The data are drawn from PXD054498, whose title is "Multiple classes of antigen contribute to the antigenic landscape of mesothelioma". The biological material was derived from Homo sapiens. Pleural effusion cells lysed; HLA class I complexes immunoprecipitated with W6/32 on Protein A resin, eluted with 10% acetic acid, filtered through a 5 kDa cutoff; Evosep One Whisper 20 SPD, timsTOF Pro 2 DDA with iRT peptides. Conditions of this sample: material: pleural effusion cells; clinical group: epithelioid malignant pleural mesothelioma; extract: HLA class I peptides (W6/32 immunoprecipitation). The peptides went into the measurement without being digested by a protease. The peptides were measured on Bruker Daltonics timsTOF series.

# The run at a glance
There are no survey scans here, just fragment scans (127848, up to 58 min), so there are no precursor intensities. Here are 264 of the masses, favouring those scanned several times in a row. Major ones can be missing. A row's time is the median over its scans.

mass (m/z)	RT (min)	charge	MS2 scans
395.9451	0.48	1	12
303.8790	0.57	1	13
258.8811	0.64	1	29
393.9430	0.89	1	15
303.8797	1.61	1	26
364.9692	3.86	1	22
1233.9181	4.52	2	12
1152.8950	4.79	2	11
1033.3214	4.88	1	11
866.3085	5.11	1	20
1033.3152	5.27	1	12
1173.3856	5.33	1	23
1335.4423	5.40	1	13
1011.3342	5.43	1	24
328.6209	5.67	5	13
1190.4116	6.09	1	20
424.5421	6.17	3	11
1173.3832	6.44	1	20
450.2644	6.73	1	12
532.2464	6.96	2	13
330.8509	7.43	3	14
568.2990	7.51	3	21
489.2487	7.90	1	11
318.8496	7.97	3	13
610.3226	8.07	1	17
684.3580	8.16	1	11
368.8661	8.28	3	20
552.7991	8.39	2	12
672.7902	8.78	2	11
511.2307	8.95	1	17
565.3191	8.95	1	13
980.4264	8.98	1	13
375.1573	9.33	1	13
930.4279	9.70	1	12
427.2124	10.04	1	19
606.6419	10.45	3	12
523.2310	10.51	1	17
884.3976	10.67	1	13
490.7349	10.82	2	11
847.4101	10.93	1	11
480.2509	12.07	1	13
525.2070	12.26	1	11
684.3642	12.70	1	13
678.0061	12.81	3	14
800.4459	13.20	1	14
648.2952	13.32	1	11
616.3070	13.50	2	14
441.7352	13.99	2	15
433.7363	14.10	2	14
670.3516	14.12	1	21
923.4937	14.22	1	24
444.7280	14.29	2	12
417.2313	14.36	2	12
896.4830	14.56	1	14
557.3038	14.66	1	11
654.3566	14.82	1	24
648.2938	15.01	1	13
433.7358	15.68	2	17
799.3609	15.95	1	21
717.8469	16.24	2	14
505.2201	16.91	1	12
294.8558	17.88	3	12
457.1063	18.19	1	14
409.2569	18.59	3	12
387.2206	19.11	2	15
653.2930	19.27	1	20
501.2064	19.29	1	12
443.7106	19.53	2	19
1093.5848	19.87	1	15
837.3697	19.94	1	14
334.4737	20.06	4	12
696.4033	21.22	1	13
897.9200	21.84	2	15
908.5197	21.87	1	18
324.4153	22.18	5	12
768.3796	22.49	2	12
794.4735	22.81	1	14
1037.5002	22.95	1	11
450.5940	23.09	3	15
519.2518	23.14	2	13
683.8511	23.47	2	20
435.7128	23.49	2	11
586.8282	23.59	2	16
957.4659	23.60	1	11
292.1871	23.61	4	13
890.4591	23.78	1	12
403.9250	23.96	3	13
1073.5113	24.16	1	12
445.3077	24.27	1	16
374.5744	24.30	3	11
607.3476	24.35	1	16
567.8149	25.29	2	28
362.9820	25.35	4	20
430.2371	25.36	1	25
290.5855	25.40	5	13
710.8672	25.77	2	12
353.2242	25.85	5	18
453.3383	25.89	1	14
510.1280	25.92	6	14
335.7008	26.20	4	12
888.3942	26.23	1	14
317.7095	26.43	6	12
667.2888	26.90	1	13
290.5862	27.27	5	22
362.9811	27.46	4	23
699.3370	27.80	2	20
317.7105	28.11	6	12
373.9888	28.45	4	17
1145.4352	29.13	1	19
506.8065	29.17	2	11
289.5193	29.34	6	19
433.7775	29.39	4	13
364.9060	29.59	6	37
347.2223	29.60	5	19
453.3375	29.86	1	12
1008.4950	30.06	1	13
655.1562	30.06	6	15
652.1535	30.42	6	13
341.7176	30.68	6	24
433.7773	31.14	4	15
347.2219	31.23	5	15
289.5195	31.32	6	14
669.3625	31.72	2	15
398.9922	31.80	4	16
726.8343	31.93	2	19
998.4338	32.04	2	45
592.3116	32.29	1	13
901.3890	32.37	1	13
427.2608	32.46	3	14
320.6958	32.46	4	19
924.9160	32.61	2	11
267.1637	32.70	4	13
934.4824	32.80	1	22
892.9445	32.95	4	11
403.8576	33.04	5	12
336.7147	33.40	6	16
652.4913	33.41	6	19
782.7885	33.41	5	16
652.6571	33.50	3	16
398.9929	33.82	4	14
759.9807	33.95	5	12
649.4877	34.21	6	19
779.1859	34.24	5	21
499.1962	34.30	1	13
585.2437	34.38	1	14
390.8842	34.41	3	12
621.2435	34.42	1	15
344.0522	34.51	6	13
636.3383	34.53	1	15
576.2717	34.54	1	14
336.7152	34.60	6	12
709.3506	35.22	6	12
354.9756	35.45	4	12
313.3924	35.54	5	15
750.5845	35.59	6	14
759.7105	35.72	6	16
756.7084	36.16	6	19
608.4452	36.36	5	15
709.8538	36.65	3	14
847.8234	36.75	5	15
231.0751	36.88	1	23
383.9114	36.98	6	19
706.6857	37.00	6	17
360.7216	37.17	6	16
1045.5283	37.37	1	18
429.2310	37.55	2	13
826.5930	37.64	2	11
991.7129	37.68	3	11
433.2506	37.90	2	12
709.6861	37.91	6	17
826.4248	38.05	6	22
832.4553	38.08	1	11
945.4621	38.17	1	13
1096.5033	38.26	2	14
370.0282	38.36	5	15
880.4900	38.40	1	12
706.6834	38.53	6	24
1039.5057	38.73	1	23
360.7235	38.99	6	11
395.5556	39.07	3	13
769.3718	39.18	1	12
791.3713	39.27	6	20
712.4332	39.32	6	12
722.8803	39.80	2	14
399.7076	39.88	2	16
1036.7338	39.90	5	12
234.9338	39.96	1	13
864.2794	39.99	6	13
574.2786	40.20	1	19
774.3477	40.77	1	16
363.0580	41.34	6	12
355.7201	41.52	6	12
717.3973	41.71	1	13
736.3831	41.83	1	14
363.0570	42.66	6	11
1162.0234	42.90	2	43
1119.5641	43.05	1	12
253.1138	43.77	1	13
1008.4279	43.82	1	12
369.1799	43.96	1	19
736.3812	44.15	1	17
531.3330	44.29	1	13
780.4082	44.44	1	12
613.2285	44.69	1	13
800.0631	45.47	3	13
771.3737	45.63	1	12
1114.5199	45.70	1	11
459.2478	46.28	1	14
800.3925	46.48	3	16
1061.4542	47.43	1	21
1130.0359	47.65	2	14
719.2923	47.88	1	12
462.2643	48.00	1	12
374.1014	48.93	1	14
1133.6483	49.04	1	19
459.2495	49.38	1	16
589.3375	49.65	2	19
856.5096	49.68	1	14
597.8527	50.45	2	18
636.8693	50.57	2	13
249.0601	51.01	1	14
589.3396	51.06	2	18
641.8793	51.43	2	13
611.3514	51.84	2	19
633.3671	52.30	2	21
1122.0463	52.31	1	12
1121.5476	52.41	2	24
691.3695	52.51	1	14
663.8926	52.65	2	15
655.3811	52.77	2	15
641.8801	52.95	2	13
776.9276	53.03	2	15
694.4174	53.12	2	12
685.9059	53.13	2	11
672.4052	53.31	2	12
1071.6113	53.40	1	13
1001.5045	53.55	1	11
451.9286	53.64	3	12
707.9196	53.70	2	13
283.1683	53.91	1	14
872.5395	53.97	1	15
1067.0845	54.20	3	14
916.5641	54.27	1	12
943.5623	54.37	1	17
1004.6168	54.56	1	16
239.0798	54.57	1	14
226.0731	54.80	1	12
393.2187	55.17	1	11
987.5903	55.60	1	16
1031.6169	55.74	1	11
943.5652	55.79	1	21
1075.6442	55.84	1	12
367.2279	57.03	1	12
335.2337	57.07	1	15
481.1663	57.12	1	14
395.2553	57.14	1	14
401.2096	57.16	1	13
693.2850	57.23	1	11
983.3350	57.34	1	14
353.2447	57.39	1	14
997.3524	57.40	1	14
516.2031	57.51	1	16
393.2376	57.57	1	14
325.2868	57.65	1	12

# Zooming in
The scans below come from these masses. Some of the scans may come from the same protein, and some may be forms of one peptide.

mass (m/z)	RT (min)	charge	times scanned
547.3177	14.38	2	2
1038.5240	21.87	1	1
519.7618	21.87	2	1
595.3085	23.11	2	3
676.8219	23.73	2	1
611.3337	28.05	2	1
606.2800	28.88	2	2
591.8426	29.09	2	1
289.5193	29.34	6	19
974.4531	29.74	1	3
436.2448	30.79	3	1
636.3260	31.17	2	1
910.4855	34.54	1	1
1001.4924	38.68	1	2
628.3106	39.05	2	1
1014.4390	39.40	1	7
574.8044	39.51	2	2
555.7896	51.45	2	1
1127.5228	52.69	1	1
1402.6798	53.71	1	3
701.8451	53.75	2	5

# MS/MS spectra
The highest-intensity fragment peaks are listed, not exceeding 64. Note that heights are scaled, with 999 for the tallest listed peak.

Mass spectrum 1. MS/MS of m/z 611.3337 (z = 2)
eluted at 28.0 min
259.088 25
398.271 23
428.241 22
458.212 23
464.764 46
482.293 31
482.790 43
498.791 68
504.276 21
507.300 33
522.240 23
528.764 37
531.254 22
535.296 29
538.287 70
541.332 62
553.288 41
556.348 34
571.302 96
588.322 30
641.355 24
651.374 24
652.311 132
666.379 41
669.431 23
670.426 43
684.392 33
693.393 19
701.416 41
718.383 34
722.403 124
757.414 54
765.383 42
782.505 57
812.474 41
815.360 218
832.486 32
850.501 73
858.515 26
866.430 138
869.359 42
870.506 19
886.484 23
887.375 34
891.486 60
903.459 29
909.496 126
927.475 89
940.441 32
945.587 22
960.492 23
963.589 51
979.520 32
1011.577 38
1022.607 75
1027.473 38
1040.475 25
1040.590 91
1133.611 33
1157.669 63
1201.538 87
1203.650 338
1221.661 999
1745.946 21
ID: EELKALKDLY
Match confidence: very high, 99%
Source protein: Cyclic AMP-responsive element-binding protein 1 (CREB1, P16220)
Peak assignments:
259.088 25 (b2)
398.271 23 (?)
428.241 22 (ALKD internal)
458.212 23 (?)
464.764 46 (?)
482.293 31 (y8^2)
482.790 43 (?)
498.791 68 (?)
504.276 21 (?)
507.300 33 (?)
522.240 23 (?)
528.764 37 (?)
531.254 22 (?)
535.296 29 (?)
538.287 70 (y4)
541.332 62 (?)
553.288 41 (b5-H2O)
556.348 34 (?)
571.302 96 (b5)
588.322 30 (?)
641.355 24 (?)
651.374 24 (y5)
652.311 132 (?)
666.379 41 (b6-H2O)
669.431 23 (?)
670.426 43 (?)
684.392 33 (b6)
693.393 19 (?)
701.416 41 (?)
718.383 34 (?)
722.403 124 (y6)
757.414 54 (?)
765.383 42 (?)
782.505 57 (?)
812.474 41 (b7)
815.360 218 (?)
832.486 32 (y7-H2O)
850.501 73 (y7)
858.515 26 (?)
866.430 138 (?)
869.359 42 (?)
870.506 19 (?)
886.484 23 (?)
887.375 34 (?)
891.486 60 (?)
903.459 29 (?)
909.496 126 (b8-H2O)
927.475 89 (b8)
940.441 32 (?)
945.587 22 (y8-H2O)
960.492 23 (?)
963.589 51 (y8)
979.520 32 (?)
1011.577 38 (?)
1022.607 75 (b9-H2O)
1027.473 38 (?)
1040.475 25 (?)
1040.590 91 (b9)
1133.611 33 (?)
1157.669 63 (?)
1201.538 87 (?)
1203.650 338 (?)
1221.661 999 (p)
1745.946 21 (?)

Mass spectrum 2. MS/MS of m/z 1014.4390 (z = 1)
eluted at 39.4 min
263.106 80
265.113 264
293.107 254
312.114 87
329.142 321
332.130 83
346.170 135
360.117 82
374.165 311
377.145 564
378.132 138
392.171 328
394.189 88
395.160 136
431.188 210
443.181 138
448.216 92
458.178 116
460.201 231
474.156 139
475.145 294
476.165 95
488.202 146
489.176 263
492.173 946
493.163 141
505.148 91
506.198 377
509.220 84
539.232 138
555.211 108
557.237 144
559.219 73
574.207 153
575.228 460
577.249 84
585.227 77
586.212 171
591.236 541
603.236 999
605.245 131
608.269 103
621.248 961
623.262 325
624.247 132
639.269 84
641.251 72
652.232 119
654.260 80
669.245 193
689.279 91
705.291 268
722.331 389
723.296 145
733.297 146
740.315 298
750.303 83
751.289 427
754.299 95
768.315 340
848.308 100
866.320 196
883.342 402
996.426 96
ID: EYVNDFDL
Match confidence: very high, 99%
Source protein: Transcription factor MafB (MAFB, Q9Y5Q3) (or a close relative)
Peak assignments:
263.106 80 (?)
265.113 264 (a2)
293.107 254 (b2)
312.114 87 (?)
329.142 321 (VND internal)
332.130 83 (?)
346.170 135 (?)
360.117 82 (?)
374.165 311 (?)
377.145 564 (NDF internal)
378.132 138 (DFD internal)
392.171 328 (b3)
394.189 88 (y3)
395.160 136 (?)
431.188 210 (?)
443.181 138 (?)
448.216 92 (?)
458.178 116 (?)
460.201 231 (?)
474.156 139 (?)
475.145 294 (?)
476.165 95 (?)
488.202 146 (b4-H2O)
489.176 263 (?)
492.173 946 (NDFD internal)
493.163 141 (?)
505.148 91 (?)
506.198 377 (?)
509.220 84 (y4)
539.232 138 (?)
555.211 108 (?)
557.237 144 (?)
559.219 73 (?)
574.207 153 (?)
575.228 460 (?)
577.249 84 (?)
585.227 77 (?)
586.212 171 (?)
591.236 541 (?)
603.236 999 (b5-H2O)
605.245 131 (y5-H2O)
608.269 103 (?)
621.248 961 (b5)
623.262 325 (y5)
624.247 132 (?)
639.269 84 (?)
641.251 72 (?)
652.232 119 (?)
654.260 80 (?)
669.245 193 (?)
689.279 91 (?)
705.291 268 (y6-NH3)
722.331 389 (y6)
723.296 145 (?)
733.297 146 (?)
740.315 298 (a6)
750.303 83 (b6-H2O)
751.289 427 (b6-NH3)
754.299 95 (?)
768.315 340 (b6)
848.308 100 (?)
866.320 196 (b7-NH3)
883.342 402 (b7)
996.426 96 (p-H2O)

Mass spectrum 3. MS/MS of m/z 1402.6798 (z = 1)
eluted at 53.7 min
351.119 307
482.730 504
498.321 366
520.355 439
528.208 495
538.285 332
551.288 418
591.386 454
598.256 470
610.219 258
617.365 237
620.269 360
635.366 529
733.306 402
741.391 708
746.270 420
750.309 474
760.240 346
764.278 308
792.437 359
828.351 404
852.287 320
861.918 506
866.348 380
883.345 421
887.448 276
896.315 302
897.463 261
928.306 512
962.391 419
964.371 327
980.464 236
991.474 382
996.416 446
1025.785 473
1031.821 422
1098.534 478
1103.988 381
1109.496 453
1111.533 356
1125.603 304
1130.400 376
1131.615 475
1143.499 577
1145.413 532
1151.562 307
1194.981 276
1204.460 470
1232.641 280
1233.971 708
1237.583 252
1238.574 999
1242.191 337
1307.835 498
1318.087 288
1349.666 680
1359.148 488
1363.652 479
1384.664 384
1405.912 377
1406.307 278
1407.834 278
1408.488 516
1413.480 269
ID: EYVNDFDLLKF
Match confidence: very high, 99%
Source protein: Transcription factor MafB (MAFB, Q9Y5Q3)
Peak assignments:
351.119 307 (?)
482.730 504 (?)
498.321 366 (?)
520.355 439 (y4)
528.208 495 (?)
538.285 332 (?)
551.288 418 (?)
591.386 454 (?)
598.256 470 (?)
610.219 258 (?)
617.365 237 (y5-H2O)
620.269 360 (?)
635.366 529 (y5)
733.306 402 (?)
741.391 708 (?)
746.270 420 (?)
750.309 474 (b6-H2O)
760.240 346 (?)
764.278 308 (?)
792.437 359 (?)
828.351 404 (?)
852.287 320 (?)
861.918 506 (?)
866.348 380 (?)
883.345 421 (b7)
887.448 276 (?)
896.315 302 (?)
897.463 261 (y7)
928.306 512 (?)
962.391 419 (?)
964.371 327 (?)
980.464 236 (?)
991.474 382 (?)
996.416 446 (b8)
1025.785 473 (?)
1031.821 422 (?)
1098.534 478 (?)
1103.988 381 (?)
1109.496 453 (b9)
1111.533 356 (?)
1125.603 304 (?)
1130.400 376 (?)
1131.615 475 (?)
1143.499 577 (?)
1145.413 532 (?)
1151.562 307 (?)
1194.981 276 (?)
1204.460 470 (?)
1232.641 280 (?)
1233.971 708 (?)
1237.583 252 (b10)
1238.574 999 (?)
1242.191 337 (?)
1307.835 498 (?)
1318.087 288 (?)
1349.666 680 (?)
1359.148 488 (?)
1363.652 479 (?)
1384.664 384 (p-H2O)
1405.912 377 (?)
1406.307 278 (?)
1407.834 278 (?)
1408.488 516 (?)
1413.480 269 (?)

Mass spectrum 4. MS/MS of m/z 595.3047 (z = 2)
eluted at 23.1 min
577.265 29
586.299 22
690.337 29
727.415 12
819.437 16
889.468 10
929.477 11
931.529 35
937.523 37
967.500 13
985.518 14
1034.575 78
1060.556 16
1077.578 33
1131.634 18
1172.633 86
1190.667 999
ID: EELKLKDEW
Match confidence: high, 90%
Source protein: Cilia- and flagella-associated protein 298 (CFAP298, P57076)
Peak assignments:
577.265 29 (y4)
586.299 22 (p-H2O^2)
690.337 29 (y5)
727.415 12 (?)
819.437 16 (?)
889.468 10 (?)
929.477 11 (?)
931.529 35 (y7)
937.523 37 (?)
967.500 13 (b8-H2O)
985.518 14 (b8)
1034.575 78 (?)
1060.556 16 (y8)
1077.578 33 (?)
1131.634 18 (?)
1172.633 86 (?)
1190.667 999 (?)

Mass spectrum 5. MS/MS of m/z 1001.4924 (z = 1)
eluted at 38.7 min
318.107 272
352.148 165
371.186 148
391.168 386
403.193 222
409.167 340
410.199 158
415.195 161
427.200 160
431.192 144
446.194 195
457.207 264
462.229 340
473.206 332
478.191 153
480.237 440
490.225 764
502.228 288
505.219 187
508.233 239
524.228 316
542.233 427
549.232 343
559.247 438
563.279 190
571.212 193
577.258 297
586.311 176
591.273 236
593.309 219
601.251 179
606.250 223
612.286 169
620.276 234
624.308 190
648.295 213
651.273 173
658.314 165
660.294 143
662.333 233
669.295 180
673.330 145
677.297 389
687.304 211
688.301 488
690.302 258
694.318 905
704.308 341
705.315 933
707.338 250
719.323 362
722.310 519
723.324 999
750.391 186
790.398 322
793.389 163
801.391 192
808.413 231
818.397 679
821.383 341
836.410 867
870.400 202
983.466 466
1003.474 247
ID: SYGTVSQIF
Match confidence: very high, 99%
Source protein: C-type lectin domain family 5 member A (CLEC5A, Q9NY25)
Peak assignments:
318.107 272 (?)
352.148 165 (?)
371.186 148 (?)
391.168 386 (?)
403.193 222 (?)
409.167 340 (b4)
410.199 158 (?)
415.195 161 (?)
427.200 160 (?)
431.192 144 (?)
446.194 195 (?)
457.207 264 (?)
462.229 340 (?)
473.206 332 (?)
478.191 153 (?)
480.237 440 (a5)
490.225 764 (b5-H2O)
502.228 288 (?)
505.219 187 (?)
508.233 239 (b5)
524.228 316 (?)
542.233 427 (?)
549.232 343 (?)
559.247 438 (?)
563.279 190 (?)
571.212 193 (?)
577.258 297 (b6-H2O)
586.311 176 (?)
591.273 236 (?)
593.309 219 (?)
601.251 179 (?)
606.250 223 (?)
612.286 169 (?)
620.276 234 (?)
624.308 190 (?)
648.295 213 (?)
651.273 173 (?)
658.314 165 (?)
660.294 143 (?)
662.333 233 (?)
669.295 180 (?)
673.330 145 (?)
677.297 389 (?)
687.304 211 (?)
688.301 488 (?)
690.302 258 (?)
694.318 905 (?)
704.308 341 (?)
705.315 933 (b7-H2O)
707.338 250 (?)
719.323 362 (?)
722.310 519 (?)
723.324 999 (b7)
750.391 186 (?)
790.398 322 (?)
793.389 163 (?)
801.391 192 (?)
808.413 231 (a8)
818.397 679 (b8-H2O)
821.383 341 (?)
836.410 867 (b8)
870.400 202 (?)
983.466 466 (p-H2O)
1003.474 247 (?)

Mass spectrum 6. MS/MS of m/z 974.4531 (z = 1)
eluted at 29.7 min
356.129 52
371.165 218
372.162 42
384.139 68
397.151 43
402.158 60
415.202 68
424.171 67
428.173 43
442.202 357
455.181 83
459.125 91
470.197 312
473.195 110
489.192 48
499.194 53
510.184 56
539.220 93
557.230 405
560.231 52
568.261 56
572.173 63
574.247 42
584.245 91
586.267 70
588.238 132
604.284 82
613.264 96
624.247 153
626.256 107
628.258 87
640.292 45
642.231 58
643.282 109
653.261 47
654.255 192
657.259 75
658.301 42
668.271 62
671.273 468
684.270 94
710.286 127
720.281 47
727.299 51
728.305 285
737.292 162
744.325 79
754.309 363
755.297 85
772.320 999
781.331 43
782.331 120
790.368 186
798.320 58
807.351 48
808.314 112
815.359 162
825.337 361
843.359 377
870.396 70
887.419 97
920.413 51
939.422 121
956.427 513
ID: SPWADNTAL
Match confidence: very high, 99%
Source protein: Cilia- and flagella-associated protein 298 (CFAP298, P57076)
Peak assignments:
356.129 52 (?)
371.165 218 (b3)
372.162 42 (b3 13C)
384.139 68 (?)
397.151 43 (?)
402.158 60 (ADNT internal)
415.202 68 (?)
424.171 67 (?)
428.173 43 (?)
442.202 357 (b4)
455.181 83 (?)
459.125 91 (?)
470.197 312 (PWAD internal)
473.195 110 (?)
489.192 48 (?)
499.194 53 (?)
510.184 56 (?)
539.220 93 (b5-H2O)
557.230 405 (b5)
560.231 52 (?)
568.261 56 (?)
572.173 63 (?)
574.247 42 (?)
584.245 91 (PWADN internal)
586.267 70 (?)
588.238 132 (?)
604.284 82 (y6)
613.264 96 (?)
624.247 153 (?)
626.256 107 (?)
628.258 87 (?)
640.292 45 (?)
642.231 58 (?)
643.282 109 (a6)
653.261 47 (b6-H2O)
654.255 192 (b6-NH3)
657.259 75 (?)
658.301 42 (?)
668.271 62 (?)
671.273 468 (b6)
684.270 94 (?)
710.286 127 (?)
720.281 47 (?)
727.299 51 (?)
728.305 285 (?)
737.292 162 (?)
744.325 79 (a7)
754.309 363 (b7-H2O)
755.297 85 (b7-NH3)
772.320 999 (b7)
781.331 43 (?)
782.331 120 (?)
790.368 186 (y7)
798.320 58 (?)
807.351 48 (?)
808.314 112 (?)
815.359 162 (a8)
825.337 361 (b8-H2O)
843.359 377 (b8)
870.396 70 (y8-NH3)
887.419 97 (y8)
920.413 51 (?)
939.422 121 (?)
956.427 513 (?)

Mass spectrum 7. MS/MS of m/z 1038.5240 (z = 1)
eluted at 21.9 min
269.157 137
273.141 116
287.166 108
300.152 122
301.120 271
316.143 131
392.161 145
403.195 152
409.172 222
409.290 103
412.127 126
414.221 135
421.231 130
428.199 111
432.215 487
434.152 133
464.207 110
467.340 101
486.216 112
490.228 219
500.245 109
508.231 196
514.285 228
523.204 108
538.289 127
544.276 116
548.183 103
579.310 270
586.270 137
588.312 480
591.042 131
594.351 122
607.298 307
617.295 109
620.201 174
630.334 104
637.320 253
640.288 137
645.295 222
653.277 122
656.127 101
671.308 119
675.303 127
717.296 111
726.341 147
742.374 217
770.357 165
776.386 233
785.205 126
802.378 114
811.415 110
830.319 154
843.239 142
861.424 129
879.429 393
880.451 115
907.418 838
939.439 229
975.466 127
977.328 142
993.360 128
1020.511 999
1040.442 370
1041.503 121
ID: VYTSGVYHI
Match confidence: very high, 99%
Source protein: Tensin-2 (TNS2, Q63HR2)
Peak assignments:
269.157 137 (y2)
273.141 116 (?)
287.166 108 (?)
300.152 122 (?)
301.120 271 (?)
316.143 131 (?)
392.161 145 (?)
403.195 152 (?)
409.172 222 (?)
409.290 103 (?)
412.127 126 (?)
414.221 135 (?)
421.231 130 (?)
428.199 111 (?)
432.215 487 (y3)
434.152 133 (?)
464.207 110 (?)
467.340 101 (?)
486.216 112 (?)
490.228 219 (b5-H2O)
500.245 109 (?)
508.231 196 (b5)
514.285 228 (?)
523.204 108 (?)
538.289 127 (?)
544.276 116 (?)
548.183 103 (?)
579.310 270 (a6)
586.270 137 (?)
588.312 480 (y5)
591.042 131 (?)
594.351 122 (?)
607.298 307 (b6)
617.295 109 (?)
620.201 174 (?)
630.334 104 (?)
637.320 253 (?)
640.288 137 (?)
645.295 222 (?)
653.277 122 (?)
656.127 101 (?)
671.308 119 (?)
675.303 127 (?)
717.296 111 (?)
726.341 147 (?)
742.374 217 (a7)
770.357 165 (b7)
776.386 233 (y7)
785.205 126 (?)
802.378 114 (?)
811.415 110 (?)
830.319 154 (?)
843.239 142 (?)
861.424 129 (?)
879.429 393 (a8)
880.451 115 (?)
907.418 838 (b8)
939.439 229 (y8)
975.466 127 (?)
977.328 142 (?)
993.360 128 (?)
1020.511 999 (p-H2O)
1040.442 370 (?)
1041.503 121 (?)

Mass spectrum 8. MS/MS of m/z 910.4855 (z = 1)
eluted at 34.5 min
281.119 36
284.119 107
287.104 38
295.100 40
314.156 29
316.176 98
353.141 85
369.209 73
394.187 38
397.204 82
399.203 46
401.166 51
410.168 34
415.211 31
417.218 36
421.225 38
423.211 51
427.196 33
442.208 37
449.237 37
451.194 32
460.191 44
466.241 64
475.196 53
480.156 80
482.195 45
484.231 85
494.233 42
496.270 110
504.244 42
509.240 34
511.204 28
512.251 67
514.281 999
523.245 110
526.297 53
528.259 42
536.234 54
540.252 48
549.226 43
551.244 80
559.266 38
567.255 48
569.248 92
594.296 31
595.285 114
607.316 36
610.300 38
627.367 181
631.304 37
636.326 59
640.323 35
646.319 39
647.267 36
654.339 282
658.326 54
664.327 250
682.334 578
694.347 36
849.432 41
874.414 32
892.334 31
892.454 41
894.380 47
ID: GPELPTSPL
Match confidence: very high, 99%
Source protein: Transcription factor MafB (MAFB, Q9Y5Q3)
Peak assignments:
281.119 36 (?)
284.119 107 (b3)
287.104 38 (?)
295.100 40 (?)
314.156 29 (?)
316.176 98 (y3)
353.141 85 (?)
369.209 73 (a4)
394.187 38 (?)
397.204 82 (b4)
399.203 46 (y4-H2O)
401.166 51 (?)
410.168 34 (?)
415.211 31 (?)
417.218 36 (y4)
421.225 38 (?)
423.211 51 (?)
427.196 33 (?)
442.208 37 (?)
449.237 37 (?)
451.194 32 (?)
460.191 44 (?)
466.241 64 (?)
475.196 53 (?)
480.156 80 (?)
482.195 45 (?)
484.231 85 (?)
494.233 42 (?)
496.270 110 (y5-H2O)
504.244 42 (?)
509.240 34 (?)
511.204 28 (?)
512.251 67 (?)
514.281 999 (y5)
523.245 110 (?)
526.297 53 (?)
528.259 42 (?)
536.234 54 (?)
540.252 48 (?)
549.226 43 (?)
551.244 80 (?)
559.266 38 (?)
567.255 48 (?)
569.248 92 (?)
594.296 31 (?)
595.285 114 (b6)
607.316 36 (?)
610.300 38 (?)
627.367 181 (y6)
631.304 37 (?)
636.326 59 (?)
640.323 35 (?)
646.319 39 (?)
647.267 36 (?)
654.339 282 (a7)
658.326 54 (?)
664.327 250 (b7-H2O)
682.334 578 (b7)
694.347 36 (?)
849.432 41 (?)
874.414 32 (?)
892.334 31 (?)
892.454 41 (p-H2O)
894.380 47 (?)

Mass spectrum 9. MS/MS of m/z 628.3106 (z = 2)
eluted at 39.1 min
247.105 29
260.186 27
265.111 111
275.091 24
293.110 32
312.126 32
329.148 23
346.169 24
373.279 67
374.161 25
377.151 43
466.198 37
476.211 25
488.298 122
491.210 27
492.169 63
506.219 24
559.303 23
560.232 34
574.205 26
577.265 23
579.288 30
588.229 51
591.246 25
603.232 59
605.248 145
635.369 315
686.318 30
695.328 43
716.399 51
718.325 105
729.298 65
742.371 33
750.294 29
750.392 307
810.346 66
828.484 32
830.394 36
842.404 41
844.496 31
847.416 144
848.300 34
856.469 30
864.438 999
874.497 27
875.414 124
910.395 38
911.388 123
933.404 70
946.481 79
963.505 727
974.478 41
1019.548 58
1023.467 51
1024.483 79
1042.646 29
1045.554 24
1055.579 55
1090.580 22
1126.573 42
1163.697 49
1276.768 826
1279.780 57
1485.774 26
Compared with scan 3, the neutral mass is about 147.07 Da lighter. Shifted by that mass: that scan's y4 to 373.279 (y3 here), y5 to 488.298 (y4 here), y7 to 750.392 (y6 here).
ID: EYVNDFDLLK
Match confidence: very high, 99%
Source protein: Transcription factor MafB (MAFB, Q9Y5Q3)
Peak assignments:
247.105 29 (?)
260.186 27 (?)
265.111 111 (?)
275.091 24 (?)
293.110 32 (b2)
312.126 32 (?)
329.148 23 (?)
346.169 24 (?)
373.279 67 (y3)
374.161 25 (?)
377.151 43 (?)
466.198 37 (?)
476.211 25 (VNDF internal)
488.298 122 (y4)
491.210 27 (DFDL internal)
492.169 63 (NDFD internal)
506.219 24 (b4)
559.303 23 (?)
560.232 34 (?)
574.205 26 (?)
577.265 23 (?)
579.288 30 (?)
588.229 51 (?)
591.246 25 (?)
603.232 59 (b5-H2O)
605.248 145 (?)
635.369 315 (y5)
686.318 30 (?)
695.328 43 (?)
716.399 51 (?)
718.325 105 (?)
729.298 65 (?)
742.371 33 (?)
750.294 29 (b6-H2O)
750.392 307 (y6)
810.346 66 (?)
828.484 32 (?)
830.394 36 (?)
842.404 41 (?)
844.496 31 (?)
847.416 144 (y7-NH3)
848.300 34 (?)
856.469 30 (?)
864.438 999 (y7)
874.497 27 (?)
875.414 124 (?)
910.395 38 (?)
911.388 123 (?)
933.404 70 (?)
946.481 79 (y8-NH3)
963.505 727 (y8)
974.478 41 (?)
1019.548 58 (?)
1023.467 51 (?)
1024.483 79 (?)
1042.646 29 (?)
1045.554 24 (?)
1055.579 55 (?)
1090.580 22 (?)
1126.573 42 (y9)
1163.697 49 (?)
1276.768 826 (?)
1279.780 57 (?)
1485.774 26 (?)
Probably mixed in: TEITDDLHFY (2+), giving y2 329.148, y3 466.198, y4 579.288, y7 910.395, y8 1023.467

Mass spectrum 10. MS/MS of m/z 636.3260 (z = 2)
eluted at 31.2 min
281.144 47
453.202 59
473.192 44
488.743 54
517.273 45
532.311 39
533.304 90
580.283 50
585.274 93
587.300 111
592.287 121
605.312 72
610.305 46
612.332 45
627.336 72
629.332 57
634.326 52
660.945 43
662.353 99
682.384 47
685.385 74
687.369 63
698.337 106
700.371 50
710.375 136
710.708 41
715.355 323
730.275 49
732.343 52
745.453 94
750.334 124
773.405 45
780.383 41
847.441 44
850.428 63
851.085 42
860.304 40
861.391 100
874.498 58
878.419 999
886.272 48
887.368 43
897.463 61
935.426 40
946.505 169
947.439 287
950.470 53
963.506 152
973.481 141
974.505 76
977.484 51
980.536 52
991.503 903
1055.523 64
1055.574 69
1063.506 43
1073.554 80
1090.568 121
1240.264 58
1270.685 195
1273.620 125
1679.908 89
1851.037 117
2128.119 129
ID: SEEKIQYLVY
Match confidence: very high, 99%
Source protein: Mitogen-activated protein kinase 13 (MAPK13, O15264)
Peak assignments:
281.144 47 (y2)
453.202 59 (?)
473.192 44 (?)
488.743 54 (?)
517.273 45 (?)
532.311 39 (?)
533.304 90 (KIQY internal)
580.283 50 (?)
585.274 93 (?)
587.300 111 (b5)
592.287 121 (?)
605.312 72 (?)
610.305 46 (?)
612.332 45 (?)
627.336 72 (?)
629.332 57 (?)
634.326 52 (?)
660.945 43 (?)
662.353 99 (?)
682.384 47 (?)
685.385 74 (?)
687.369 63 (a6)
698.337 106 (b6-NH3)
700.371 50 (?)
710.375 136 (?)
710.708 41 (?)
715.355 323 (b6)
730.275 49 (?)
732.343 52 (?)
745.453 94 (?)
750.334 124 (?)
773.405 45 (?)
780.383 41 (?)
847.441 44 (?)
850.428 63 (a7)
851.085 42 (?)
860.304 40 (?)
861.391 100 (b7-NH3)
874.498 58 (?)
878.419 999 (b7)
886.272 48 (?)
887.368 43 (?)
897.463 61 (?)
935.426 40 (?)
946.505 169 (?)
947.439 287 (?)
950.470 53 (?)
963.506 152 (a8)
973.481 141 (b8-H2O)
974.505 76 (?)
977.484 51 (?)
980.536 52 (?)
991.503 903 (b8)
1055.523 64 (?)
1055.574 69 (y8)
1063.506 43 (?)
1073.554 80 (b9-NH3)
1090.568 121 (b9)
1240.264 58 (?)
1270.685 195 (?)
1273.620 125 (?)
1679.908 89 (?)
1851.037 117 (?)
2128.119 129 (?)

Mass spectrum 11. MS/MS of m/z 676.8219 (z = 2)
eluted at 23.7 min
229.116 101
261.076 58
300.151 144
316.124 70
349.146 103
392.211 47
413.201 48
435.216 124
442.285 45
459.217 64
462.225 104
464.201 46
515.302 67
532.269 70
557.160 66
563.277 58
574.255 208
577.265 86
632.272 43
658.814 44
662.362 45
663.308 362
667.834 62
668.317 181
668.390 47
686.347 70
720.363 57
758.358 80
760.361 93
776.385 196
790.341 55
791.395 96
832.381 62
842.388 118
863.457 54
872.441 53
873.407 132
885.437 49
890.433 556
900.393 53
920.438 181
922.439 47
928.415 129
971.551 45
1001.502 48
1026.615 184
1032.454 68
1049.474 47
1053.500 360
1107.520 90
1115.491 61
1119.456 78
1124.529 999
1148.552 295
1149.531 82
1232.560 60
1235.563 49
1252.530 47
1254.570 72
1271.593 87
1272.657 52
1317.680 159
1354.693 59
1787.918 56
ID: VEAYNIKSNEW
Match confidence: very high, 99%
Source protein: Kelch-like protein 2 (KLHL2, O95198)
Peak assignments:
229.116 101 (b2)
261.076 58 (?)
300.151 144 (b3)
316.124 70 (y2-H2O)
349.146 103 (AYN internal)
392.211 47 (?)
413.201 48 (?)
435.216 124 (?)
442.285 45 (?)
459.217 64 (KSNE internal)
462.225 104 (AYNI internal)
464.201 46 (?)
515.302 67 (?)
532.269 70 (?)
557.160 66 (?)
563.277 58 (?)
574.255 208 (?)
577.265 86 (b5)
632.272 43 (?)
658.814 44 (?)
662.362 45 (?)
663.308 362 (y5)
667.834 62 (p-H2O^2)
668.317 181 (p-NH3^2)
668.390 47 (?)
686.347 70 (?)
720.363 57 (?)
758.358 80 (y6-H2O)
760.361 93 (?)
776.385 196 (y6)
790.341 55 (?)
791.395 96 (?)
832.381 62 (?)
842.388 118 (?)
863.457 54 (?)
872.441 53 (y7-H2O)
873.407 132 (y7-NH3)
885.437 49 (?)
890.433 556 (y7)
900.393 53 (?)
920.438 181 (?)
922.439 47 (?)
928.415 129 (?)
971.551 45 (?)
1001.502 48 (b9-H2O)
1026.615 184 (?)
1032.454 68 (?)
1049.474 47 (?)
1053.500 360 (y8)
1107.520 90 (y9-NH3)
1115.491 61 (?)
1119.456 78 (?)
1124.529 999 (y9)
1148.552 295 (b10)
1149.531 82 (?)
1232.560 60 (?)
1235.563 49 (y10-H2O)
1252.530 47 (?)
1254.570 72 (?)
1271.593 87 (?)
1272.657 52 (?)
1317.680 159 (?)
1354.693 59 (?)
1787.918 56 (?)

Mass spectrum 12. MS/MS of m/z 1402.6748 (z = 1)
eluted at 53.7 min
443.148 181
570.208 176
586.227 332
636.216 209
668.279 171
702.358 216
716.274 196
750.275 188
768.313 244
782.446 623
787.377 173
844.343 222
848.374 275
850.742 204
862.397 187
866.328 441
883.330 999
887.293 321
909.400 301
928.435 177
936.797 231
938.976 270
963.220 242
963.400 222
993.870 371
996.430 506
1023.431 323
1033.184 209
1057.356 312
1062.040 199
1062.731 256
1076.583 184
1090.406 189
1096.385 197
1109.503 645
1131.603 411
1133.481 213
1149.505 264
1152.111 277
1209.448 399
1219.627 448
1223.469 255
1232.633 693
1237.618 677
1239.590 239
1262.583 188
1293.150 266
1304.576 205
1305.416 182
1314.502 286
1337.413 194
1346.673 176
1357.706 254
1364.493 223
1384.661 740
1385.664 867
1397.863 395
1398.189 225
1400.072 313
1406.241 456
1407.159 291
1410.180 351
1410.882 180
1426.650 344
The same precursor as scan 3 and at about the same time. The peaks in common include scan 3's b7, b8 and b9.
ID: EYVNDFDLLKF
Match confidence: very high, 99%
Source protein: Transcription factor MafB (MAFB, Q9Y5Q3)
Peak assignments:
443.148 181 (?)
570.208 176 (?)
586.227 332 (?)
636.216 209 (?)
668.279 171 (?)
702.358 216 (?)
716.274 196 (?)
750.275 188 (?)
768.313 244 (b6)
782.446 623 (y6)
787.377 173 (?)
844.343 222 (?)
848.374 275 (?)
850.742 204 (?)
862.397 187 (?)
866.328 441 (b7-NH3)
883.330 999 (b7)
887.293 321 (?)
909.400 301 (?)
928.435 177 (?)
936.797 231 (?)
938.976 270 (?)
963.220 242 (?)
963.400 222 (?)
993.870 371 (?)
996.430 506 (b8)
1023.431 323 (?)
1033.184 209 (?)
1057.356 312 (?)
1062.040 199 (?)
1062.731 256 (?)
1076.583 184 (?)
1090.406 189 (?)
1096.385 197 (?)
1109.503 645 (b9)
1131.603 411 (?)
1133.481 213 (?)
1149.505 264 (?)
1152.111 277 (?)
1209.448 399 (?)
1219.627 448 (b10-H2O)
1223.469 255 (?)
1232.633 693 (?)
1237.618 677 (b10)
1239.590 239 (?)
1262.583 188 (?)
1293.150 266 (?)
1304.576 205 (?)
1305.416 182 (?)
1314.502 286 (?)
1337.413 194 (?)
1346.673 176 (?)
1357.706 254 (?)
1364.493 223 (?)
1384.661 740 (p-H2O)
1385.664 867 (p-NH3)
1397.863 395 (?)
1398.189 225 (?)
1400.072 313 (?)
1406.241 456 (?)
1407.159 291 (?)
1410.180 351 (?)
1410.882 180 (?)
1426.650 344 (?)

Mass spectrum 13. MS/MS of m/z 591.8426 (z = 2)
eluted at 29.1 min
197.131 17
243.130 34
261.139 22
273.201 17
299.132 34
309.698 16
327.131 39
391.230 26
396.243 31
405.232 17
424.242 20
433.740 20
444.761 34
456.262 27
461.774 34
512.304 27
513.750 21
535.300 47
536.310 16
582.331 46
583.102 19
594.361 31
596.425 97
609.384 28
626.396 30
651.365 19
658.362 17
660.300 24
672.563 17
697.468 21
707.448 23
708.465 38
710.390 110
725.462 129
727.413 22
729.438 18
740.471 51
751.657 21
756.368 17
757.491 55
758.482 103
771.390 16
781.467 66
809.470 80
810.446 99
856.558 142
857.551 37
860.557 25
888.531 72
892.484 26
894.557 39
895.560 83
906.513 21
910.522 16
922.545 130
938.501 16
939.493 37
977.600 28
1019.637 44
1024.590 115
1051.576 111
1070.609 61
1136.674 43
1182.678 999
ID: YYVRKVLEL
Match confidence: very high, 99%
Source protein: Protein bicaudal D homolog 2 (BICD2, Q8TD16)
Peak assignments:
197.131 17 (?)
243.130 34 (y2-H2O)
261.139 22 (y2)
273.201 17 (?)
299.132 34 (a2)
309.698 16 (?)
327.131 39 (b2)
391.230 26 (?)
396.243 31 (?)
405.232 17 (b6^2)
424.242 20 (?)
433.740 20 (?)
444.761 34 (?)
456.262 27 (?)
461.774 34 (b7^2)
512.304 27 (?)
513.750 21 (?)
535.300 47 (?)
536.310 16 (?)
582.331 46 (?)
583.102 19 (?)
594.361 31 (?)
596.425 97 (?)
609.384 28 (?)
626.396 30 (?)
651.365 19 (?)
658.362 17 (?)
660.300 24 (?)
672.563 17 (?)
697.468 21 (?)
707.448 23 (?)
708.465 38 (?)
710.390 110 (b5)
725.462 129 (?)
727.413 22 (?)
729.438 18 (?)
740.471 51 (y6-NH3)
751.657 21 (?)
756.368 17 (?)
757.491 55 (y6)
758.482 103 (?)
771.390 16 (?)
781.467 66 (a6)
809.470 80 (b6)
810.446 99 (?)
856.558 142 (y7)
857.551 37 (y7 13C)
860.557 25 (?)
888.531 72 (?)
892.484 26 (?)
894.557 39 (a7)
895.560 83 (?)
906.513 21 (?)
910.522 16 (?)
922.545 130 (b7)
938.501 16 (?)
939.493 37 (?)
977.600 28 (?)
1019.637 44 (y8)
1024.590 115 (?)
1051.576 111 (b8)
1070.609 61 (?)
1136.674 43 (?)
1182.678 999 (p)

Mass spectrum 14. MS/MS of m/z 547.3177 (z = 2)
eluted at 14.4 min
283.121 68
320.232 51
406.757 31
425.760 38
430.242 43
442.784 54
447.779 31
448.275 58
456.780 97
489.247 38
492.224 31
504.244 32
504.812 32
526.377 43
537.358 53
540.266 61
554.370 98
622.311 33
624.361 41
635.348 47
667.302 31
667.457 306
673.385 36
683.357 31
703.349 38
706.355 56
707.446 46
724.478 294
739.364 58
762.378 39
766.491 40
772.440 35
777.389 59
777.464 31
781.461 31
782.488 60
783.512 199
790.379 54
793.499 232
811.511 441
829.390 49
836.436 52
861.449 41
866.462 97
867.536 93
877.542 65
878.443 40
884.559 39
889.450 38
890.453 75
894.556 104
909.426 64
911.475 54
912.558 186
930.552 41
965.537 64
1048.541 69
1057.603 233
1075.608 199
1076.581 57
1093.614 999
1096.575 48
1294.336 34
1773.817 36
ID: KVRAVIGSTY
Match confidence: very high, 99%
Source protein: Major vault protein (MVP, Q14764)
Peak assignments:
283.121 68 (y2)
320.232 51 (?)
406.757 31 (?)
425.760 38 (?)
430.242 43 (?)
442.784 54 (?)
447.779 31 (b9-H2O^2)
448.275 58 (b9-NH3^2)
456.780 97 (b9^2)
489.247 38 (?)
492.224 31 (?)
504.244 32 (?)
504.812 32 (?)
526.377 43 (a5)
537.358 53 (b5-NH3)
540.266 61 (y5)
554.370 98 (b5)
622.311 33 (?)
624.361 41 (?)
635.348 47 (?)
667.302 31 (?)
667.457 306 (b6)
673.385 36 (?)
683.357 31 (?)
703.349 38 (?)
706.355 56 (?)
707.446 46 (b7-NH3)
724.478 294 (b7)
739.364 58 (?)
762.378 39 (?)
766.491 40 (?)
772.440 35 (?)
777.389 59 (?)
777.464 31 (?)
781.461 31 (?)
782.488 60 (?)
783.512 199 (a8)
790.379 54 (?)
793.499 232 (b8-H2O)
811.511 441 (b8)
829.390 49 (?)
836.436 52 (?)
861.449 41 (?)
866.462 97 (y8)
867.536 93 (?)
877.542 65 (?)
878.443 40 (?)
884.559 39 (a9)
889.450 38 (?)
890.453 75 (?)
894.556 104 (b9-H2O)
909.426 64 (?)
911.475 54 (?)
912.558 186 (b9)
930.552 41 (?)
965.537 64 (y9)
1048.541 69 (?)
1057.603 233 (?)
1075.608 199 (?)
1076.581 57 (?)
1093.614 999 (?)
1096.575 48 (?)
1294.336 34 (?)
1773.817 36 (?)

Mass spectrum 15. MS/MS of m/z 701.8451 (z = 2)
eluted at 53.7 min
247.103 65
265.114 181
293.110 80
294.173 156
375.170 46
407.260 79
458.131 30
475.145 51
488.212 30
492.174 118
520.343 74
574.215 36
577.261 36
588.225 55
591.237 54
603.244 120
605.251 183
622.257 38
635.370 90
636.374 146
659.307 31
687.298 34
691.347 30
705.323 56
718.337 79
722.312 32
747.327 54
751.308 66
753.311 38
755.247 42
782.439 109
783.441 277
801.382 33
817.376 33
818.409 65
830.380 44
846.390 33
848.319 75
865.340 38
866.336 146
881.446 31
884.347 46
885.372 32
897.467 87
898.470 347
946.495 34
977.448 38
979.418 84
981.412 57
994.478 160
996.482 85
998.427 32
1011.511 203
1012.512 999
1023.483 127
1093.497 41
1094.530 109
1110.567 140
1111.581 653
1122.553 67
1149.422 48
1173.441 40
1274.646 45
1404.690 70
Same neutral mass as scan 3, at another charge and at about the same time. Shared peaks include that scan's y4, y5 and y7.
ID: EYVNDFDLLKF
Match confidence: very high, 99%
Source protein: Transcription factor MafB (MAFB, Q9Y5Q3)
Peak assignments:
247.103 65 (?)
265.114 181 (a2)
293.110 80 (b2)
294.173 156 (y2)
375.170 46 (?)
407.260 79 (y3)
458.131 30 (?)
475.145 51 (?)
488.212 30 (b4-H2O)
492.174 118 (NDFD internal)
520.343 74 (y4)
574.215 36 (?)
577.261 36 (?)
588.225 55 (?)
591.237 54 (?)
603.244 120 (b5-H2O)
605.251 183 (?)
622.257 38 (?)
635.370 90 (y5)
636.374 146 (?)
659.307 31 (?)
687.298 34 (?)
691.347 30 (?)
705.323 56 (?)
718.337 79 (?)
722.312 32 (?)
747.327 54 (?)
751.308 66 (?)
753.311 38 (?)
755.247 42 (?)
782.439 109 (y6)
783.441 277 (?)
801.382 33 (?)
817.376 33 (?)
818.409 65 (?)
830.380 44 (?)
846.390 33 (?)
848.319 75 (?)
865.340 38 (b7-H2O)
866.336 146 (?)
881.446 31 (?)
884.347 46 (?)
885.372 32 (?)
897.467 87 (y7)
898.470 347 (?)
946.495 34 (?)
977.448 38 (?)
979.418 84 (?)
981.412 57 (?)
994.478 160 (y8-NH3)
996.482 85 (?)
998.427 32 (?)
1011.511 203 (y8)
1012.512 999 (?)
1023.483 127 (?)
1093.497 41 (?)
1094.530 109 (?)
1110.567 140 (y9)
1111.581 653 (?)
1122.553 67 (?)
1149.422 48 (?)
1173.441 40 (?)
1274.646 45 (?)
1404.690 70 (?)

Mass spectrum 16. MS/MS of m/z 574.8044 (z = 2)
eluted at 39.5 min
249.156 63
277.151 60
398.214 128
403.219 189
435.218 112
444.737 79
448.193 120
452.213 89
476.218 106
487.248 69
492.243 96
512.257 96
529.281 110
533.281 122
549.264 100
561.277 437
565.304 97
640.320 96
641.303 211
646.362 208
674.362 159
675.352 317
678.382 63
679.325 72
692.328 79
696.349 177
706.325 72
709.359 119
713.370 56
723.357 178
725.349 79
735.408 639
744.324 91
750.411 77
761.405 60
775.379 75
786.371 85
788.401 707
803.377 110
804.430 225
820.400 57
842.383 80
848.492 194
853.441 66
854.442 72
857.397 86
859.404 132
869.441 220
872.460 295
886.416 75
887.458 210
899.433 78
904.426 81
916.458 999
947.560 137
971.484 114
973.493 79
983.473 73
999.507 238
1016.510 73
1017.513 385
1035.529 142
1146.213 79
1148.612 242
ID: LYFHINQTL
Match confidence: very high, 99%
Source protein: Protein VCF1 (VCF1, Q969W3)
Peak assignments:
249.156 63 (a2)
277.151 60 (b2)
398.214 128 (FHI internal)
403.219 189 (?)
435.218 112 (?)
444.737 79 (?)
448.193 120 (YFH internal)
452.213 89 (?)
476.218 106 (?)
487.248 69 (?)
492.243 96 (?)
512.257 96 (FHIN internal)
529.281 110 (?)
533.281 122 (a4)
549.264 100 (?)
561.277 437 (b4)
565.304 97 (?)
640.320 96 (?)
641.303 211 (?)
646.362 208 (a5)
674.362 159 (b5)
675.352 317 (?)
678.382 63 (?)
679.325 72 (?)
692.328 79 (?)
696.349 177 (?)
706.325 72 (?)
709.359 119 (?)
713.370 56 (?)
723.357 178 (?)
725.349 79 (?)
735.408 639 (?)
744.324 91 (?)
750.411 77 (?)
761.405 60 (?)
775.379 75 (?)
786.371 85 (?)
788.401 707 (b6)
803.377 110 (?)
804.430 225 (?)
820.400 57 (?)
842.383 80 (?)
848.492 194 (?)
853.441 66 (?)
854.442 72 (y7-H2O)
857.397 86 (?)
859.404 132 (?)
869.441 220 (?)
872.460 295 (y7)
886.416 75 (?)
887.458 210 (?)
899.433 78 (b7-NH3)
904.426 81 (?)
916.458 999 (b7)
947.560 137 (?)
971.484 114 (?)
973.493 79 (?)
983.473 73 (?)
999.507 238 (b8-H2O)
1016.510 73 (?)
1017.513 385 (b8)
1035.529 142 (y8)
1146.213 79 (?)
1148.612 242 (p)

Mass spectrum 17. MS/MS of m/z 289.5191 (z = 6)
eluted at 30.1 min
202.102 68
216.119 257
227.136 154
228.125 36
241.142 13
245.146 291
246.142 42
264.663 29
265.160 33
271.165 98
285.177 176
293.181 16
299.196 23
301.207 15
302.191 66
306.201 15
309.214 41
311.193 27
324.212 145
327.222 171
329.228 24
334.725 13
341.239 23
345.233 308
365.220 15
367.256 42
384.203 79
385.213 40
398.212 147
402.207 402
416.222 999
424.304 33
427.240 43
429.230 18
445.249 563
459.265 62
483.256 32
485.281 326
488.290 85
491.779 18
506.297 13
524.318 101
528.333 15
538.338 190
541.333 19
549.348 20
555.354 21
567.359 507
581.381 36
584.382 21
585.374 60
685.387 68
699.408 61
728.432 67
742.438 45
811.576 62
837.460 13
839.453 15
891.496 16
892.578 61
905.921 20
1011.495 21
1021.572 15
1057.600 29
ID: unidentified

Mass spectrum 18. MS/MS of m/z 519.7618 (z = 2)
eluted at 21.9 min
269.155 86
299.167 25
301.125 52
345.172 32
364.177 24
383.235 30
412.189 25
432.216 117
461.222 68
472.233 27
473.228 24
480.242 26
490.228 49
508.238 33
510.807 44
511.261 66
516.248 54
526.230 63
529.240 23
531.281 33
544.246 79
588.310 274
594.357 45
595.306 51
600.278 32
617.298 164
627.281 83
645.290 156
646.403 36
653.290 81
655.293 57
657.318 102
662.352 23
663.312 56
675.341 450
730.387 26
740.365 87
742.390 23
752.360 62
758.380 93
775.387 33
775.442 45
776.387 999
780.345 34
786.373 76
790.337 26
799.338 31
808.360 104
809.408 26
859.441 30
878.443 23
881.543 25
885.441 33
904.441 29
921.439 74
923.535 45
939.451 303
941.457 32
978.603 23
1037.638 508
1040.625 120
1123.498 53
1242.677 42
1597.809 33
The same neutral mass as scan 7, in a different charge state and at about the same time. Shared peaks include scan 7's b5, y2, y3, y5, y7 and y8.
ID: VYTSGVYHI
Match confidence: very high, 99%
Source protein: Tensin-2 (TNS2, Q63HR2)
Peak assignments:
269.155 86 (y2)
299.167 25 (?)
301.125 52 (YH internal)
345.172 32 (TSGV internal)
364.177 24 (b3)
383.235 30 (?)
412.189 25 (?)
432.216 117 (y3)
461.222 68 (y8-H2O^2)
472.233 27 (?)
473.228 24 (?)
480.242 26 (a5)
490.228 49 (b5-H2O)
508.238 33 (b5)
510.807 44 (?)
511.261 66 (p-NH3^2)
516.248 54 (?)
526.230 63 (?)
529.240 23 (?)
531.281 33 (y4)
544.246 79 (?)
588.310 274 (y5)
594.357 45 (?)
595.306 51 (?)
600.278 32 (?)
617.298 164 (?)
627.281 83 (?)
645.290 156 (?)
646.403 36 (?)
653.290 81 (?)
655.293 57 (?)
657.318 102 (y6-H2O)
662.352 23 (?)
663.312 56 (?)
675.341 450 (y6)
730.387 26 (?)
740.365 87 (?)
742.390 23 (?)
752.360 62 (b7-H2O)
758.380 93 (y7-H2O)
775.387 33 (?)
775.442 45 (?)
776.387 999 (y7)
780.345 34 (?)
786.373 76 (?)
790.337 26 (?)
799.338 31 (?)
808.360 104 (?)
809.408 26 (?)
859.441 30 (?)
878.443 23 (?)
881.543 25 (?)
885.441 33 (?)
904.441 29 (?)
921.439 74 (y8-H2O)
923.535 45 (?)
939.451 303 (y8)
941.457 32 (?)
978.603 23 (?)
1037.638 508 (?)
1040.625 120 (?)
1123.498 53 (?)
1242.677 42 (?)
1597.809 33 (?)

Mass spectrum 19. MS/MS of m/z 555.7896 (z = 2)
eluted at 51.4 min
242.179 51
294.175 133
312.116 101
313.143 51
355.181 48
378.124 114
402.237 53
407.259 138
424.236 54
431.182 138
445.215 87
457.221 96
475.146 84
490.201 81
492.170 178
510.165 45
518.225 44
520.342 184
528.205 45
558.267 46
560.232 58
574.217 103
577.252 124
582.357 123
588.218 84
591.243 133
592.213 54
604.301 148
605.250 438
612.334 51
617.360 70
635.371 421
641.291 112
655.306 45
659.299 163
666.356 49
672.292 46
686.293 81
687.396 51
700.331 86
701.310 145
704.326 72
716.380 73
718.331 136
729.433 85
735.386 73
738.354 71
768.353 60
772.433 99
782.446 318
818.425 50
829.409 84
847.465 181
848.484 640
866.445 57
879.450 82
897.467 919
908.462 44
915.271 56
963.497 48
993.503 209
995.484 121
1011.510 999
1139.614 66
Compared with scan 3, the neutral mass is about 292.11 Da lighter. Shared peaks include scan 3's y4, y5 and y7. Shifted by that mass: that scan's b7 to 591.243 (b5 here).
ID: VNDFDLLKF
Match confidence: very high, 99%
Source protein: Transcription factor MafB (MAFB, Q9Y5Q3)
Peak assignments:
242.179 51 (?)
294.175 133 (y2)
312.116 101 (b3-NH3)
313.143 51 (?)
355.181 48 (?)
378.124 114 (DFD internal)
402.237 53 (?)
407.259 138 (y3)
424.236 54 (?)
431.182 138 (?)
445.215 87 (?)
457.221 96 (?)
475.146 84 (?)
490.201 81 (?)
492.170 178 (NDFD internal)
510.165 45 (?)
518.225 44 (?)
520.342 184 (y4)
528.205 45 (?)
558.267 46 (?)
560.232 58 (?)
574.217 103 (b5-NH3)
577.252 124 (?)
582.357 123 (?)
588.218 84 (?)
591.243 133 (b5)
592.213 54 (?)
604.301 148 (?)
605.250 438 (?)
612.334 51 (?)
617.360 70 (y5-H2O)
635.371 421 (y5)
641.291 112 (?)
655.306 45 (?)
659.299 163 (?)
666.356 49 (?)
672.292 46 (?)
686.293 81 (b6-H2O)
687.396 51 (?)
700.331 86 (?)
701.310 145 (?)
704.326 72 (b6)
716.380 73 (?)
718.331 136 (?)
729.433 85 (?)
735.386 73 (?)
738.354 71 (?)
768.353 60 (?)
772.433 99 (?)
782.446 318 (y6)
818.425 50 (?)
829.409 84 (?)
847.465 181 (?)
848.484 640 (?)
866.445 57 (?)
879.450 82 (y7-H2O)
897.467 919 (y7)
908.462 44 (?)
915.271 56 (?)
963.497 48 (?)
993.503 209 (y8-H2O)
995.484 121 (?)
1011.510 999 (y8)
1139.614 66 (?)

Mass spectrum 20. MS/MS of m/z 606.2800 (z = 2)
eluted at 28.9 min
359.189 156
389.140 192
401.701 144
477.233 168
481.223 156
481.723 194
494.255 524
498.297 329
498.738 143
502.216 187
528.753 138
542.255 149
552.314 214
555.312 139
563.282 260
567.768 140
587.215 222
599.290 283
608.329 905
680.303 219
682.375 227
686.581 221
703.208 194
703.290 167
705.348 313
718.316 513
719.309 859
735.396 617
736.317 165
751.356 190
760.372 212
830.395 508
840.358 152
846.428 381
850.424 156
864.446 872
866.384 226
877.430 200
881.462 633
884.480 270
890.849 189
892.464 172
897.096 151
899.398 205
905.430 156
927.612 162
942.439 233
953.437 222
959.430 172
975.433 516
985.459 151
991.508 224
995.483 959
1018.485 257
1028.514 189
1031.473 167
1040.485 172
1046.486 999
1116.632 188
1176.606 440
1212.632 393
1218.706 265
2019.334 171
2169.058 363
ID: SEMEQLKEAF
Match confidence: very high, 99%
Source protein: Protein bicaudal D homolog 2 (BICD2, Q8TD16)
Peak assignments:
359.189 156 (y6-H2O^2)
389.140 192 (?)
401.701 144 (?)
477.233 168 (y4-NH3)
481.223 156 (?)
481.723 194 (?)
494.255 524 (y4)
498.297 329 (?)
498.738 143 (?)
502.216 187 (?)
528.753 138 (?)
542.255 149 (?)
552.314 214 (?)
555.312 139 (?)
563.282 260 (?)
567.768 140 (?)
587.215 222 (b5-H2O)
599.290 283 (?)
608.329 905 (?)
680.303 219 (?)
682.375 227 (?)
686.581 221 (?)
703.208 194 (?)
703.290 167 (?)
705.348 313 (?)
718.316 513 (b6)
719.309 859 (?)
735.396 617 (y6)
736.317 165 (?)
751.356 190 (?)
760.372 212 (?)
830.395 508 (?)
840.358 152 (?)
846.428 381 (b7)
850.424 156 (?)
864.446 872 (y7)
866.384 226 (?)
877.430 200 (?)
881.462 633 (?)
884.480 270 (?)
890.849 189 (?)
892.464 172 (?)
897.096 151 (?)
899.398 205 (?)
905.430 156 (?)
927.612 162 (?)
942.439 233 (?)
953.437 222 (?)
959.430 172 (?)
975.433 516 (b8)
985.459 151 (?)
991.508 224 (?)
995.483 959 (y8)
1018.485 257 (a9)
1028.514 189 (?)
1031.473 167 (?)
1040.485 172 (?)
1046.486 999 (b9)
1116.632 188 (?)
1176.606 440 (?)
1212.632 393 (?)
1218.706 265 (?)
2019.334 171 (?)
2169.058 363 (?)

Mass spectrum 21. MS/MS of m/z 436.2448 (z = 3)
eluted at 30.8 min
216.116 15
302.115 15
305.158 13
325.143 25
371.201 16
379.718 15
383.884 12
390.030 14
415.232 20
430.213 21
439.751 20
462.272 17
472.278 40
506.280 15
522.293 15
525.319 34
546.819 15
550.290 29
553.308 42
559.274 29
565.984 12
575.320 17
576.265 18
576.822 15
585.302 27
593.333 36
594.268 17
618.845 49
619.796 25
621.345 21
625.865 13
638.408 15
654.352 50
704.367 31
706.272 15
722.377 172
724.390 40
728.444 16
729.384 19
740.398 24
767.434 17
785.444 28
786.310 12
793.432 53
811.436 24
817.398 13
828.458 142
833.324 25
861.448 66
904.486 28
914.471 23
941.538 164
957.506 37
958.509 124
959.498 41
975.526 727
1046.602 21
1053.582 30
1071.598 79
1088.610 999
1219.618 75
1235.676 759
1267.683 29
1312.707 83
ID: AFLPREAVTRF
Match confidence: high, 95%
Source protein: Nucleolar protein 4 (NOL4, O94818)
Peak assignments:
216.116 15 (?)
302.115 15 (?)
305.158 13 (y2-NH3)
325.143 25 (?)
371.201 16 (?)
379.718 15 (?)
383.884 12 (?)
390.030 14 (?)
415.232 20 (?)
430.213 21 (?)
439.751 20 (?)
462.272 17 (?)
472.278 40 (?)
506.280 15 (?)
522.293 15 (y4)
525.319 34 (?)
546.819 15 (?)
550.290 29 (?)
553.308 42 (PREAV internal)
559.274 29 (?)
565.984 12 (?)
575.320 17 (y5-H2O)
576.265 18 (?)
576.822 15 (?)
585.302 27 (?)
593.333 36 (y5)
594.268 17 (?)
618.845 49 (?)
619.796 25 (?)
621.345 21 (?)
625.865 13 (?)
638.408 15 (?)
654.352 50 (PREAVT internal)
704.367 31 (y6-H2O)
706.272 15 (?)
722.377 172 (y6)
724.390 40 (?)
728.444 16 (?)
729.384 19 (?)
740.398 24 (?)
767.434 17 (?)
785.444 28 (?)
786.310 12 (?)
793.432 53 (?)
811.436 24 (?)
817.398 13 (?)
828.458 142 (?)
833.324 25 (?)
861.448 66 (y7-NH3)
904.486 28 (?)
914.471 23 (?)
941.538 164 (?)
957.506 37 (y8-H2O)
958.509 124 (y8-NH3)
959.498 41 (y8-NH3 13C)
975.526 727 (y8)
1046.602 21 (?)
1053.582 30 (?)
1071.598 79 (y9-NH3)
1088.610 999 (y9)
1219.618 75 (?)
1235.676 759 (y10)
1267.683 29 (?)
1312.707 83 (?)

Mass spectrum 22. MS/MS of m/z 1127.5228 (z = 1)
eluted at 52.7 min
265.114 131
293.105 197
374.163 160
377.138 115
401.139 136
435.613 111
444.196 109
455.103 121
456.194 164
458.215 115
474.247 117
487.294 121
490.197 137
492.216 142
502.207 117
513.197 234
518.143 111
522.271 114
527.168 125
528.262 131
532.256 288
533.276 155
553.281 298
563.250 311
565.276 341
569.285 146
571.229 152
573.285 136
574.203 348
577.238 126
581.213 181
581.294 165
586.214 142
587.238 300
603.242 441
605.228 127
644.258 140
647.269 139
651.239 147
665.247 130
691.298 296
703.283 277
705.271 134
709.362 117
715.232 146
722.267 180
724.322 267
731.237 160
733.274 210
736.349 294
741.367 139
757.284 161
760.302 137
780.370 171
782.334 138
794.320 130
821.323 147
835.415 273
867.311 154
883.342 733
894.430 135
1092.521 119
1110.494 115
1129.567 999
Relative to scan 2, the neutral mass is about 113.08 Da heavier. Recurring here: that scan's b2 and b7. Shifted by that mass: that scan's y5 to 736.349 (y6 here), y6 to 835.415 (y7 here).
ID: EYVNDFDLL
Match confidence: high, 90%
Source protein: Transcription factor MafB (MAFB, Q9Y5Q3)
Peak assignments:
265.114 131 (a2)
293.105 197 (b2)
374.163 160 (?)
377.138 115 (?)
401.139 136 (?)
435.613 111 (?)
444.196 109 (?)
455.103 121 (?)
456.194 164 (?)
458.215 115 (?)
474.247 117 (?)
487.294 121 (?)
490.197 137 (?)
492.216 142 (?)
502.207 117 (?)
513.197 234 (?)
518.143 111 (?)
522.271 114 (?)
527.168 125 (?)
528.262 131 (?)
532.256 288 (?)
533.276 155 (?)
553.281 298 (?)
563.250 311 (?)
565.276 341 (?)
569.285 146 (?)
571.229 152 (?)
573.285 136 (?)
574.203 348 (?)
577.238 126 (?)
581.213 181 (?)
581.294 165 (?)
586.214 142 (?)
587.238 300 (?)
603.242 441 (b5-H2O)
605.228 127 (?)
644.258 140 (?)
647.269 139 (?)
651.239 147 (?)
665.247 130 (?)
691.298 296 (?)
703.283 277 (?)
705.271 134 (?)
709.362 117 (?)
715.232 146 (?)
722.267 180 (?)
724.322 267 (?)
731.237 160 (?)
733.274 210 (?)
736.349 294 (y6)
741.367 139 (?)
757.284 161 (?)
760.302 137 (?)
780.370 171 (?)
782.334 138 (?)
794.320 130 (?)
821.323 147 (?)
835.415 273 (y7)
867.311 154 (?)
883.342 733 (b7)
894.430 135 (?)
1092.521 119 (?)
1110.494 115 (p-NH3)
1129.567 999 (?)

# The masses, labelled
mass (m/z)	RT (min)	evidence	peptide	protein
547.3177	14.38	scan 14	KVRAVIGSTY	MVP
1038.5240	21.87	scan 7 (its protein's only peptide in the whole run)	VYTSGVYHI	TNS2 (rests on one peptide)
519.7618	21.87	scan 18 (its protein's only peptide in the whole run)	VYTSGVYHI	TNS2 (rests on one peptide)
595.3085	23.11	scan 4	EELKLKDEW	CFAP298
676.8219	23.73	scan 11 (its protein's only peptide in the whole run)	VEAYNIKSNEW	KLHL2 (rests on one peptide)
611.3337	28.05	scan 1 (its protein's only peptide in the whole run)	EELKALKDLY	CREB1 (rests on one peptide)
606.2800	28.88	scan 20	SEMEQLKEAF	BICD2
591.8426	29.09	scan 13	YYVRKVLEL	BICD2
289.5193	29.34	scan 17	not assigned	-
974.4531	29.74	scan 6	SPWADNTAL	CFAP298
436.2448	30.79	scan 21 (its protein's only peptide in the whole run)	AFLPREAVTRF	NOL4 (rests on one peptide)
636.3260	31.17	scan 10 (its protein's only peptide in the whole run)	SEEKIQYLVY	MAPK13 (rests on one peptide)
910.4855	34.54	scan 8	GPELPTSPL	MAFB
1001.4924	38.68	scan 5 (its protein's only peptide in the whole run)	SYGTVSQIF	CLEC5A (rests on one peptide)
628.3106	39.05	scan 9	EYVNDFDLLK	MAFB
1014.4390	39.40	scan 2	EYVNDFDL	MAFB (or a close relative)
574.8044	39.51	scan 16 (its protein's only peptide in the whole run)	LYFHINQTL	VCF1 (rests on one peptide)
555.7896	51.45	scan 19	VNDFDLLKF	MAFB
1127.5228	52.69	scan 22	EYVNDFDLL	MAFB
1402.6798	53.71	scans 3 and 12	EYVNDFDLLKF	MAFB
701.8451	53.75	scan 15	EYVNDFDLLKF	MAFB

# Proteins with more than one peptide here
- Scans 2, 3, 8, 9, 12, 15, 19 and 22: 6 peptides of Transcription factor MafB (MAFB, Q9Y5Q3). These scans cover residues 8-16 and 19-29 of its 323 residues. 1 of the peptides could also come from a close relative.
- Scans 4 and 6: 2 peptides of Cilia- and flagella-associated protein 298 (CFAP298, P57076). These scans cover residues 71-79 and 267-275 of its 290 residues.
- Scans 13 and 20: 2 peptides of Protein bicaudal D homolog 2 (BICD2, Q8TD16). These scans cover residues 73-82 and 113-121 of its 824 residues.